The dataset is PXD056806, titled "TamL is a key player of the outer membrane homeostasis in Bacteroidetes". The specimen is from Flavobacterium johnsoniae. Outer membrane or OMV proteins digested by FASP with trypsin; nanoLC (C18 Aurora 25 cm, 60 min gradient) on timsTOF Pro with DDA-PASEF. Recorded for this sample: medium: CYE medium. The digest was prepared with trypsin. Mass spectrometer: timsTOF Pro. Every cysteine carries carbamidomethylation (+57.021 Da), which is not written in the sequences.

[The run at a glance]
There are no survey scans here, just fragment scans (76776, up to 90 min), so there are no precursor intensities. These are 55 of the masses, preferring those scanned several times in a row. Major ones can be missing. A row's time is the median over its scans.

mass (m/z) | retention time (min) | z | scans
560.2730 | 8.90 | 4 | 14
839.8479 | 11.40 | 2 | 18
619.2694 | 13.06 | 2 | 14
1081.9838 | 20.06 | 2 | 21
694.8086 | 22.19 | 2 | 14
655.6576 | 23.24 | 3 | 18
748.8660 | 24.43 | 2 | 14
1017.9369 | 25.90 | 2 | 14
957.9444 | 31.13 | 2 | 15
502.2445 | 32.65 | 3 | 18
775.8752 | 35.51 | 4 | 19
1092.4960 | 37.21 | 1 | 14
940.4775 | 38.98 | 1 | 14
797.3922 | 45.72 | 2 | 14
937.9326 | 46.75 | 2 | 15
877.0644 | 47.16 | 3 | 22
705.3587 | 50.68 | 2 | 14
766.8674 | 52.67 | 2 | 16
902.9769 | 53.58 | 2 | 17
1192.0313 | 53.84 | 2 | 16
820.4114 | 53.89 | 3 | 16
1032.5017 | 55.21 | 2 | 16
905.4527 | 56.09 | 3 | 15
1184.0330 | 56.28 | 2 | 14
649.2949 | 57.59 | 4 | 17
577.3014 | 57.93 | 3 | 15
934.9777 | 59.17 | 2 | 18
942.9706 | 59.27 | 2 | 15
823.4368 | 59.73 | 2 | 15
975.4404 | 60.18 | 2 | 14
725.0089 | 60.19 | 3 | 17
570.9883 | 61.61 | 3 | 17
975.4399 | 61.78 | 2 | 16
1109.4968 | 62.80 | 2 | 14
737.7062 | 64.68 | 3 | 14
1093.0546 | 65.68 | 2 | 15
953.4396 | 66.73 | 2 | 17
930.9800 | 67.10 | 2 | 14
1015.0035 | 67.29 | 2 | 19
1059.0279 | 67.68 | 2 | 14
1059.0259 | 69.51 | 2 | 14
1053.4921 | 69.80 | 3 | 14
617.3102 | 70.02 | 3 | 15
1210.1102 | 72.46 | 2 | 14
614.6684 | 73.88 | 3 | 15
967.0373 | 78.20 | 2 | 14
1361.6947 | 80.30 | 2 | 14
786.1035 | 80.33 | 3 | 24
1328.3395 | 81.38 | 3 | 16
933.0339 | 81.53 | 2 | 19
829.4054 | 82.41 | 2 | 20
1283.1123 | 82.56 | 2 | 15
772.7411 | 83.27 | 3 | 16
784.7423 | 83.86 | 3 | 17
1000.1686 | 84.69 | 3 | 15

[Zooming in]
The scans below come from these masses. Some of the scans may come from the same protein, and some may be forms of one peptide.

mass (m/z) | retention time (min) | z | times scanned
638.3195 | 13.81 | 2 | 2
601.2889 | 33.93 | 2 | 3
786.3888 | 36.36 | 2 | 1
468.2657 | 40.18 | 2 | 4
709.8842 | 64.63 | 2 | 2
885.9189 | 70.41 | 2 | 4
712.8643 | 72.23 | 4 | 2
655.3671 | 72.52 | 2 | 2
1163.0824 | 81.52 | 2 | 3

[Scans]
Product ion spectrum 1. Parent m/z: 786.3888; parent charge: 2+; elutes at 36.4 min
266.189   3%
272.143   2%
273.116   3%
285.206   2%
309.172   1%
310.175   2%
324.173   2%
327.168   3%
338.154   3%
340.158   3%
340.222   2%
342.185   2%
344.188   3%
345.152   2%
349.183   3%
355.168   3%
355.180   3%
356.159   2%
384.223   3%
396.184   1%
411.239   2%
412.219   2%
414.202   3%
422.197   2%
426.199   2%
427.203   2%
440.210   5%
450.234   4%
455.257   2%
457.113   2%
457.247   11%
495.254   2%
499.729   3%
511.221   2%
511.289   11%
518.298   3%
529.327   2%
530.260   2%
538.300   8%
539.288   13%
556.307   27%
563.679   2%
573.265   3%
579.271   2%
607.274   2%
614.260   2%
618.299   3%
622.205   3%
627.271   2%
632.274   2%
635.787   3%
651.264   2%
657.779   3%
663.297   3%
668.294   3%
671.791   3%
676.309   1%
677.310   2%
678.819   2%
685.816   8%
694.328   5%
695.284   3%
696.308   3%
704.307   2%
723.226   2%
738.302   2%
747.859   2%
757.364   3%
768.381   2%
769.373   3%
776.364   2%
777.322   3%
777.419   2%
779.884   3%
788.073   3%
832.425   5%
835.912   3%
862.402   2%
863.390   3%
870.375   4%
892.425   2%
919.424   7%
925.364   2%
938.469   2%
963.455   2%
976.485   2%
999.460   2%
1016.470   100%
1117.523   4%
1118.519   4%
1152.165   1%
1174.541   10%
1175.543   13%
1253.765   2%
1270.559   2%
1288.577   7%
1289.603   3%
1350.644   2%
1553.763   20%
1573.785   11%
Peak assignments: 310.175 [y_2 +YK], 530.260 [y_4 +YG], 862.402 [y_8], 919.424 [y_9 +G], 1016.470 [y_10 +P], 1117.523 [y_11 +T], 1174.541 [y_12 +G], 1288.577 [y_13 +N], 694.328 [y_14²⁺ +V], 455.257 [b_5], 556.307 [b_6 +T], 999.460 [y_10-NH3], 499.729 [y_10-H2O²⁺], 1270.559 [y_13-H2O], 635.787 [y_13-H2O²⁺], 685.816 [y_14-NH3²⁺], 266.189 [b_3-H2O], 538.300 [b_6-H2O], 539.288 [b_6-NH3], 938.469 [b_11-NH3], 384.223 [int LVNG], 1118.519 [y_11 isotope], 1175.543 [y_12 isotope]
Candidate peptides: {"ALVNGTPGGTSSYGYK": "99%"}
Source protein: Starch-binding associating with outer membrane (SAMN05444388_101373, A0A1M5GES7)

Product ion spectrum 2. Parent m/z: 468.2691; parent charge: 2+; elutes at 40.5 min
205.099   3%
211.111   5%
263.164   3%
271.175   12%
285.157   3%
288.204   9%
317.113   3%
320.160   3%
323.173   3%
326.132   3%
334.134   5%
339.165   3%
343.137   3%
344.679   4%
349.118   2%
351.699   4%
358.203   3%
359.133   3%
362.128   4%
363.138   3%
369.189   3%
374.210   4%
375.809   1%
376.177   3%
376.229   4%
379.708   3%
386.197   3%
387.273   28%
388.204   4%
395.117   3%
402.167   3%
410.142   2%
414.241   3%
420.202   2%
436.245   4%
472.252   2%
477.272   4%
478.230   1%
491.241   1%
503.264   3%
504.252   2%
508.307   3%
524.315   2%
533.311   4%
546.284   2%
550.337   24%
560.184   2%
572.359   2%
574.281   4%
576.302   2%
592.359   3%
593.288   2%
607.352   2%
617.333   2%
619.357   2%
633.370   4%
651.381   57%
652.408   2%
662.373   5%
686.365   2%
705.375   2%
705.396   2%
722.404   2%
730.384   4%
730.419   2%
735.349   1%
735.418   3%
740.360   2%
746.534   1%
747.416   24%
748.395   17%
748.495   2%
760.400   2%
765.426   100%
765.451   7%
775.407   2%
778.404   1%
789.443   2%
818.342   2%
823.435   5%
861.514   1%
Peak assignments: 288.204 [y_2 +IR], 387.273 [y_3 +V], 550.337 [y_4 +Y], 651.381 [y_5 +T], 765.426 [y_6 +N], 285.157 [b_3 +GIN], 271.175 [y_2-NH3], 533.311 [y_4-NH3], 633.370 [y_5-H2O], 747.416 [y_6-H2O], 748.395 [y_6-NH3], 374.210 [y_6-H2O²⁺], 477.272 [int TYVI], 478.230 [int NTYV]
Candidate peptides: {"GINTYVIR": "99%"}
Source protein: Starch-binding associating with outer membrane (SAMN05444388_101373, A0A1M5GES7)

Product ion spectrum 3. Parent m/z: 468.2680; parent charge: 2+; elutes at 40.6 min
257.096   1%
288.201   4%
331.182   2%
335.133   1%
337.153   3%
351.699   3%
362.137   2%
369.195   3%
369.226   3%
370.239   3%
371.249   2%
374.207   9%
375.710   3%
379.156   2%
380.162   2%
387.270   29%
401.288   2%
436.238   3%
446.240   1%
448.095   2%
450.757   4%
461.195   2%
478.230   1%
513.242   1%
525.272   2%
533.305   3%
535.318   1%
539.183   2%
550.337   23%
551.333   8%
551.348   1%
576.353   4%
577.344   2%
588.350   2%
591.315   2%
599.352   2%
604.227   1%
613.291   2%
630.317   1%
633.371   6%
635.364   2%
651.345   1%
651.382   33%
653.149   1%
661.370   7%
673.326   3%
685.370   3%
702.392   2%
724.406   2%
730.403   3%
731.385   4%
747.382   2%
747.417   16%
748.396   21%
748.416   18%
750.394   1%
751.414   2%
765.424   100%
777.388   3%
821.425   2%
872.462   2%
The same precursor as scan 2 and at about the same time. Shared peaks include that scan's y_2, y_3, y_4, y_5 and y_6.
Peak assignments: 288.201 [y_2 +IR], 387.270 [y_3 +V], 550.337 [y_4 +Y], 651.382 [y_5 +T], 765.424 [y_6 +N], 370.239 [y_3-NH3], 533.305 [y_4-NH3], 633.371 [y_5-H2O], 747.417 [y_6-H2O], 748.396 [y_6-NH3], 374.207 [y_6-H2O²⁺], 630.317 [b_6-H2O], 478.230 [int NTYV]
Candidate peptides: {"GINTYVIR": "99%"}
Source protein: Starch-binding associating with outer membrane (SAMN05444388_101373, A0A1M5GES7)

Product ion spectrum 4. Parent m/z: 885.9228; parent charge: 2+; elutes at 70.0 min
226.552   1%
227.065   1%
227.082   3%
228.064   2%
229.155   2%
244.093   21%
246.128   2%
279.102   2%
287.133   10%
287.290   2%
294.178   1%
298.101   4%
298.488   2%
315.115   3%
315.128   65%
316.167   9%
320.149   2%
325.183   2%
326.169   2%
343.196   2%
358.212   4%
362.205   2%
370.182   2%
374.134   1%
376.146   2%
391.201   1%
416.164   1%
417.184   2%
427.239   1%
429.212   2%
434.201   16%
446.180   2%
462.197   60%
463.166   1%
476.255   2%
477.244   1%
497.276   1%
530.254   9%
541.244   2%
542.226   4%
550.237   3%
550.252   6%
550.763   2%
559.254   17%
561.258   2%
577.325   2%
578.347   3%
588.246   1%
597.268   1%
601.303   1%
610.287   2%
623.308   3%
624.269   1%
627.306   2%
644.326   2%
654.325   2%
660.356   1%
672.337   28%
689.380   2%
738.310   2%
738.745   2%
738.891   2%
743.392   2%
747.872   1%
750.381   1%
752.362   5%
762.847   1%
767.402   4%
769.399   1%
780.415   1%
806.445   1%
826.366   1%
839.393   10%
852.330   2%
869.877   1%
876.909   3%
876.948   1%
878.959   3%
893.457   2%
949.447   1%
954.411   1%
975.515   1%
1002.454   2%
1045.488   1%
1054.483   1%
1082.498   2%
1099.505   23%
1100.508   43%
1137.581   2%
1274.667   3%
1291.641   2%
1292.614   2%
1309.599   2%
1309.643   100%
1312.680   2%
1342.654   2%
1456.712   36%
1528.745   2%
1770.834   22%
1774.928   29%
Peak assignments: 362.205 [y_3 +NTK], 476.255 [y_4 +N], 623.308 [y_5 +F], 752.362 [y_6 +E], 839.393 [y_7 +S], 1002.454 [y_8 +Y], 1099.505 [y_9 +P], 550.252 [y_9²⁺], 1309.643 [y_11 +PI], 1456.712 [y_12 +F], 244.093 [b_2 +NE], 315.128 [b_3 +A], 462.197 [b_4 +F], 559.254 [b_5 +P], 672.337 [b_6 +I], 769.399 [b_7 +P], 1082.498 [y_9-NH3], 1291.641 [y_11-H2O], 1292.614 [y_11-NH3], 227.065 [b_2-NH3], 298.101 [b_3-NH3], 541.244 [b_5-H2O], 542.226 [b_5-NH3], 654.325 [b_6-H2O], 287.133 [a_3], 434.201 [a_4], 876.909 [parent-H2O²⁺], 1770.834 [parent], 316.167 [int AFP], 358.212 [int FPI], 624.269 [int PYSEF], 738.310 [int PYSEFN]
Candidate peptides: {"NEAFPIPYSEFNNTK": "99%"}
Source protein: Starch-binding associating with outer membrane (SAMN05444388_101373, A0A1M5GES7)

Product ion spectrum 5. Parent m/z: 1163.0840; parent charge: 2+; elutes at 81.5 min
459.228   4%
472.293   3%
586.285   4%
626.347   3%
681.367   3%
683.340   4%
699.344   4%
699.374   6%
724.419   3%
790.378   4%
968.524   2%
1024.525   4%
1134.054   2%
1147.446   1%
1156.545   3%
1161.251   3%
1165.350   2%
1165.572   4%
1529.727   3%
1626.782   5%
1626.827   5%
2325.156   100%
Peak assignments: 724.419 [y_6], 1024.525 [y_9 +GWG], 1529.727 [y_13], 1626.782 [y_14 +P], 586.285 [b_7], 699.374 [b_8 +L], 699.344 [y_12-NH3²⁺], 681.367 [b_8-H2O], 2325.156 [parent]
Candidate peptides: {"EAGVTAGLPDYINGWGFMVVTK": "60%"}
Source protein: Starch-binding associating with outer membrane (SAMN05444388_101373, A0A1M5GES7), if the peptide is right

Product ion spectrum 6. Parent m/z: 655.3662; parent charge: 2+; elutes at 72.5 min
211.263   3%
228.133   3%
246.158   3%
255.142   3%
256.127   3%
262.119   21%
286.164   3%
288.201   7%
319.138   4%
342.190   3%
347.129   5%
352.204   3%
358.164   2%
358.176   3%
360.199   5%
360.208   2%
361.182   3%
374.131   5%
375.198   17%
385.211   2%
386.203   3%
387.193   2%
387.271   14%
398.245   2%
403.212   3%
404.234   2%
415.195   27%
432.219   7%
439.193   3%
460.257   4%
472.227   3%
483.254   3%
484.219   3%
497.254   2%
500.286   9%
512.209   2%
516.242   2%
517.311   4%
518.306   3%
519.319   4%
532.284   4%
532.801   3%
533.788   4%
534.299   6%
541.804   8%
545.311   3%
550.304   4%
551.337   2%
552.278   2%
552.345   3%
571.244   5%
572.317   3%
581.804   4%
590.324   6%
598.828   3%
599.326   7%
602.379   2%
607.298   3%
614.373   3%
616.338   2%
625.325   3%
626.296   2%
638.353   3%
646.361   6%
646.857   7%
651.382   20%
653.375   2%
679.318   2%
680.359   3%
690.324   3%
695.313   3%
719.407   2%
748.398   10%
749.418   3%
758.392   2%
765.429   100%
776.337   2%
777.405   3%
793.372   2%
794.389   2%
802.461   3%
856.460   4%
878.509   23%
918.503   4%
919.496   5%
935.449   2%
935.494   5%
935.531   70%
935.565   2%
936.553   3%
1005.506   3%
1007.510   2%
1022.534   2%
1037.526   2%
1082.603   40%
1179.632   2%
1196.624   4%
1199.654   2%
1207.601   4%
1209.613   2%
Against scan 2, the neutral mass is about 374.19 Da heavier. Recurring here: that scan's y_2, y_3, y_5 and y_6.
Peak assignments: 288.201 [y_2 +IR], 387.271 [y_3 +V], 651.382 [y_5 +TY], 765.429 [y_6 +N], 878.509 [y_7 +I], 935.531 [y_8 +G], 1082.603 [y_9 +F], 541.804 [y_9²⁺], 1196.624 [y_10 +N], 598.828 [y_10²⁺], 228.133 [b_2 +LN], 375.198 [b_3 +F], 432.219 [b_4 +G], 545.311 [b_5 +I], 1022.534 [b_9], 748.398 [y_6-NH3], 918.503 [y_8-NH3], 532.801 [y_9-H2O²⁺], 1179.632 [y_10-NH3], 358.176 [b_3-NH3], 415.195 [b_4-NH3], 1005.506 [b_9-NH3], 517.311 [a_5], 646.361 [parent-H2O²⁺], 646.857 [parent-NH3²⁺], 262.119 [int NF], 319.138 [int NFG], 386.203 [int GINT]
Candidate peptides: {"LNFGINTYVIR": "99%"}
Source protein: Starch-binding associating with outer membrane (SAMN05444388_101373, A0A1M5GES7)

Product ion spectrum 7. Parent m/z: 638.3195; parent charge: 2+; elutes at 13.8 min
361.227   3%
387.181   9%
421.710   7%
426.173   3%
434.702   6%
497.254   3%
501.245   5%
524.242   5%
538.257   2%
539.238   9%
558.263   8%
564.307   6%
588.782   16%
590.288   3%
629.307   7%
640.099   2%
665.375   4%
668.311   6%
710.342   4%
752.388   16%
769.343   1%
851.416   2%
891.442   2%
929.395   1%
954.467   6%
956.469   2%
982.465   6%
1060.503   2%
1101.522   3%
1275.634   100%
Peak assignments: 752.388 [y_7], 538.257 [y_10²⁺ +GEH], 588.782 [y_11²⁺ +T], 387.181 [b_4], 524.242 [b_5 +H], 769.343 [b_8 +SGT], 434.702 [b_9²⁺ +V], 982.465 [b_10 +N], 629.307 [parent-H2O²⁺]
Candidate peptides: {"VTGEHSGTVNFK": "99%"}
Source protein: Lipid-binding protein (BKM63_00455, A0A1J7CCZ9)

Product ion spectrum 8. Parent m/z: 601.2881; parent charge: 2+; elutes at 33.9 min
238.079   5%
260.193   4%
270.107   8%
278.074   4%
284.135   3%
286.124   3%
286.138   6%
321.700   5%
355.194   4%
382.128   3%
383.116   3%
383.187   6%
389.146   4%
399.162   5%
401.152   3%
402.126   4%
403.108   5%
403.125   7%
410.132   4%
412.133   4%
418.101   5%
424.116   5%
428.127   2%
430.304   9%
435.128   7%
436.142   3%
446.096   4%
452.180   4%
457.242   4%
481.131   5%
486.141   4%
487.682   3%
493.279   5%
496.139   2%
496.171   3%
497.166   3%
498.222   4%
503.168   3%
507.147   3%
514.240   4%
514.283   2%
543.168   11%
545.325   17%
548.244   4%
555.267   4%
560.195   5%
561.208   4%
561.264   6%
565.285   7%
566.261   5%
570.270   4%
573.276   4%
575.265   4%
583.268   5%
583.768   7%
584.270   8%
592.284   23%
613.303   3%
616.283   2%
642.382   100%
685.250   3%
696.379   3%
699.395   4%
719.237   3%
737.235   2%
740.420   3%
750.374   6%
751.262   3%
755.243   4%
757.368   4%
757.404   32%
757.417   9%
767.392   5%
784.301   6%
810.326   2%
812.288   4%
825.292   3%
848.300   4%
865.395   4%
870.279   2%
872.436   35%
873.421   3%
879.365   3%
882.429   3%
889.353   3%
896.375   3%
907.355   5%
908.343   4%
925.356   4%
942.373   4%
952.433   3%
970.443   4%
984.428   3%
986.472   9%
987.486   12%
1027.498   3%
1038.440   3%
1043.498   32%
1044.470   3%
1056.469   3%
Peak assignments: 260.193 [y_2 +LK], 430.304 [y_4 +GL], 545.325 [y_5 +N(+0.98)], 642.382 [y_6 +P], 321.700 [y_6²⁺], 757.404 [y_7 +D], 872.436 [y_8 +D], 986.472 [y_9 +N], 1043.498 [y_10 +G], 560.195 [b_6], 942.373 [b_10], 543.168 [b_6-NH3], 755.243 [b_8-NH3], 925.356 [b_10-NH3], 1038.440 [b_11-NH3], 592.284 [parent-H2O²⁺], 270.107 [int PN(+0.98)G], 286.138 [int N(+0.98)GL], 402.126 [int GNDD]
Candidate peptides: {"GTGNDDPN(+0.98)GLLK": "99%"}
Source protein: Starch-binding associating with outer membrane (SAMN05444388_101373, A0A1M5GES7)

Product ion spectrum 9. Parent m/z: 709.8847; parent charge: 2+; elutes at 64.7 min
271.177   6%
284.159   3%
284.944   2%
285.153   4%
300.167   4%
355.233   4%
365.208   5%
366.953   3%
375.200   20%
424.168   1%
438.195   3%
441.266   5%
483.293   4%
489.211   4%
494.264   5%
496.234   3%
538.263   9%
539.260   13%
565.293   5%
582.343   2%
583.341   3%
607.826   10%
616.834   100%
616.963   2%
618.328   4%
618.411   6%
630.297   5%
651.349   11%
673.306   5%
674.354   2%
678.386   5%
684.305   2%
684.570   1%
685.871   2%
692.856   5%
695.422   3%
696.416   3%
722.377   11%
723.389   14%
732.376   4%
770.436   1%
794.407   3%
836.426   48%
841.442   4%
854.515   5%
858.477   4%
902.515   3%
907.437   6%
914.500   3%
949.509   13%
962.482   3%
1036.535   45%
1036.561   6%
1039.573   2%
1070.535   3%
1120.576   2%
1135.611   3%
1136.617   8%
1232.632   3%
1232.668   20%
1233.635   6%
Peak assignments: 375.200 [y_3 +AER], 538.263 [y_4 +Y], 651.349 [y_5 +I], 722.377 [y_6 +A], 836.426 [y_7 +N], 949.509 [y_8 +L], 1036.535 [y_9 +S], 1135.611 [y_10 +V], 1232.668 [y_11 +P], 616.834 [y_11²⁺], 284.159 [b_3 +SVP], 583.341 [b_6 +VSL], 607.826 [y_11-H2O²⁺]
Candidate peptides: {"SVPVSLNAIYAER": "99%"}
Source protein: Starch-binding associating with outer membrane (SAMN05444388_101373, A0A1M5GES7)

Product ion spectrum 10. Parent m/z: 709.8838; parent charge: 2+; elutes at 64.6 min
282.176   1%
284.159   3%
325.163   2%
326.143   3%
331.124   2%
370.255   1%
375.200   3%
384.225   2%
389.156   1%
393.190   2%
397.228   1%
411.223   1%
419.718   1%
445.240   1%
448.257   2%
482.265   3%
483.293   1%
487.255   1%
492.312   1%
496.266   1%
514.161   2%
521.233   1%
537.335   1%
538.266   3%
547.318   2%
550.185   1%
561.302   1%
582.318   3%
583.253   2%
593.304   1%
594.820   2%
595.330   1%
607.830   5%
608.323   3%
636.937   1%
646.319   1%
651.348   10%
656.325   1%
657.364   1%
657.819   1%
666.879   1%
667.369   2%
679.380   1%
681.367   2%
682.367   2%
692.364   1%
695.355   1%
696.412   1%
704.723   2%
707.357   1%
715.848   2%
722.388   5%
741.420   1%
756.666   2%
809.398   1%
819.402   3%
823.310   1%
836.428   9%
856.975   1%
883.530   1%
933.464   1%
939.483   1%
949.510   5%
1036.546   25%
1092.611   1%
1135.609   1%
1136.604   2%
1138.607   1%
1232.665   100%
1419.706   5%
Same precursor as scan 9 and at about the same time. Shared peaks include scan 9's y_4, y_5, y_6, y_7, y_8, y_9, y_10 and y_11.
Peak assignments: 375.200 [y_3 +AER], 538.266 [y_4 +Y], 651.348 [y_5 +I], 722.388 [y_6 +A], 836.428 [y_7 +N], 949.510 [y_8 +L], 1036.546 [y_9 +S], 1135.609 [y_10 +V], 1232.665 [y_11 +P], 284.159 [b_3 +SVP], 521.233 [y_4-NH3], 819.402 [y_7-NH3], 607.830 [y_11-H2O²⁺], 608.323 [y_11-NH3²⁺], 657.364 [y_12-H2O²⁺], 679.380 [b_7-H2O]
Candidate peptides: {"SVPVSLNAIYAER": "99%"}
Source protein: Starch-binding associating with outer membrane (SAMN05444388_101373, A0A1M5GES7)

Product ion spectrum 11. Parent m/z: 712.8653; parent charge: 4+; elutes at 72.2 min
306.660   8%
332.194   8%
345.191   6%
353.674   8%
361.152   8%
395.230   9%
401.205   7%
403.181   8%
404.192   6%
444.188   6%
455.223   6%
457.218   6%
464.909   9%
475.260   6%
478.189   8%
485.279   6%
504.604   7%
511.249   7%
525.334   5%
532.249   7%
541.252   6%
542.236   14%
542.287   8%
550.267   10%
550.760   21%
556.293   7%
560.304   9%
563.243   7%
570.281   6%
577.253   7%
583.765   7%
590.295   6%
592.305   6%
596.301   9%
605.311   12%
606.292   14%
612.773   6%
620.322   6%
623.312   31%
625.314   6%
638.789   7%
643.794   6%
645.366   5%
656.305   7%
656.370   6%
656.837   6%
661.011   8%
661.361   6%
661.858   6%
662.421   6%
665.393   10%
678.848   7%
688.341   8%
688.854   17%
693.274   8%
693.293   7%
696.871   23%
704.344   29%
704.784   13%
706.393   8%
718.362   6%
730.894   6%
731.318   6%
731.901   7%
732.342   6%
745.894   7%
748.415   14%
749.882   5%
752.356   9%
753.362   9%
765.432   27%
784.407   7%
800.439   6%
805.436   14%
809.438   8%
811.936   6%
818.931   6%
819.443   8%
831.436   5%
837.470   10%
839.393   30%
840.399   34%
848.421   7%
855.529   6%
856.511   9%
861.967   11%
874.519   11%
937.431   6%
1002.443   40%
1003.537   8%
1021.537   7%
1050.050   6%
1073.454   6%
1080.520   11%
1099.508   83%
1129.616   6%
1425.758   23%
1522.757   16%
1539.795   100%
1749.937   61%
Compared with scan 4, this peptide measures about 1077.60 Da heavier. Recurring here: that scan's y_5, y_6, y_7, y_8 and y_9. Shifted by that mass: that scan's b_4 to 1539.795 (b_14 here), b_6 to 1749.937 (b_16 here).
Peak assignments: 623.312 [y_5], 752.356 [y_6 +E], 839.393 [y_7 +S], 1002.443 [y_8 +Y], 1099.508 [y_9 +P], 550.267 [y_9²⁺], 332.194 [b_3 +LAF], 765.432 [b_7], 661.361 [b_12²⁺], 696.871 [b_13²⁺ +A], 464.909 [b_13³⁺], 1539.795 [b_14 +F], 818.931 [b_15²⁺ +P], 1749.937 [b_16 +I], 605.311 [y_5-H2O], 606.292 [y_5-NH3], 541.252 [y_9-H2O²⁺], 748.415 [b_7-NH3], 819.443 [b_8-NH3], 688.341 [b_13-NH3²⁺], 1522.757 [b_14-NH3], 661.858 [b_12²⁺ isotope]
Candidate peptides: {"LAFKGFTANKNEAFPIPYSEFNNTK": "90%"}
Source protein: Starch-binding associating with outer membrane (SAMN05444388_101373, A0A1M5GES7)

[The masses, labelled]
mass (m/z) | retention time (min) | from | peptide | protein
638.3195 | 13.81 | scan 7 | VTGEHSGTVNFK | Lipid-binding protein (A0A1J7CCZ9)
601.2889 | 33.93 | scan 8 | GTGNDDPN(+0.98)GLLK | Starch-binding associating with outer membrane (A0A1M5GES7)
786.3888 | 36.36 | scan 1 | ALVNGTPGGTSSYGYK | Starch-binding associating with outer membrane (A0A1M5GES7)
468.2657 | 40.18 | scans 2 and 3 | GINTYVIR | Starch-binding associating with outer membrane (A0A1M5GES7)
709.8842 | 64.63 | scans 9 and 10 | SVPVSLNAIYAER | Starch-binding associating with outer membrane (A0A1M5GES7)
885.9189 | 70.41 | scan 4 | NEAFPIPYSEFNNTK | Starch-binding associating with outer membrane (A0A1M5GES7)
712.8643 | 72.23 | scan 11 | LAFKGFTANKNEAFPIPYSEFNNTK | Starch-binding associating with outer membrane (A0A1M5GES7)
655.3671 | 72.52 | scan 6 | LNFGINTYVIR | Starch-binding associating with outer membrane (A0A1M5GES7)
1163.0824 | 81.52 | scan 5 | EAGVTAGLPDYINGWGFMVVTK (uncertain) | Starch-binding associating with outer membrane (A0A1M5GES7), if the peptide is right

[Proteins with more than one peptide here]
- Scans 1, 2, 3, 4, 6, 8, 9, 10 and 11: 7 peptides of Starch-binding associating with outer membrane (SAMN05444388_101373, A0A1M5GES7). These scans cover residues 241-256, 360-371, 400-410, 444-456 and 480-504 of its 511 residues. Scan 5 may belong here too.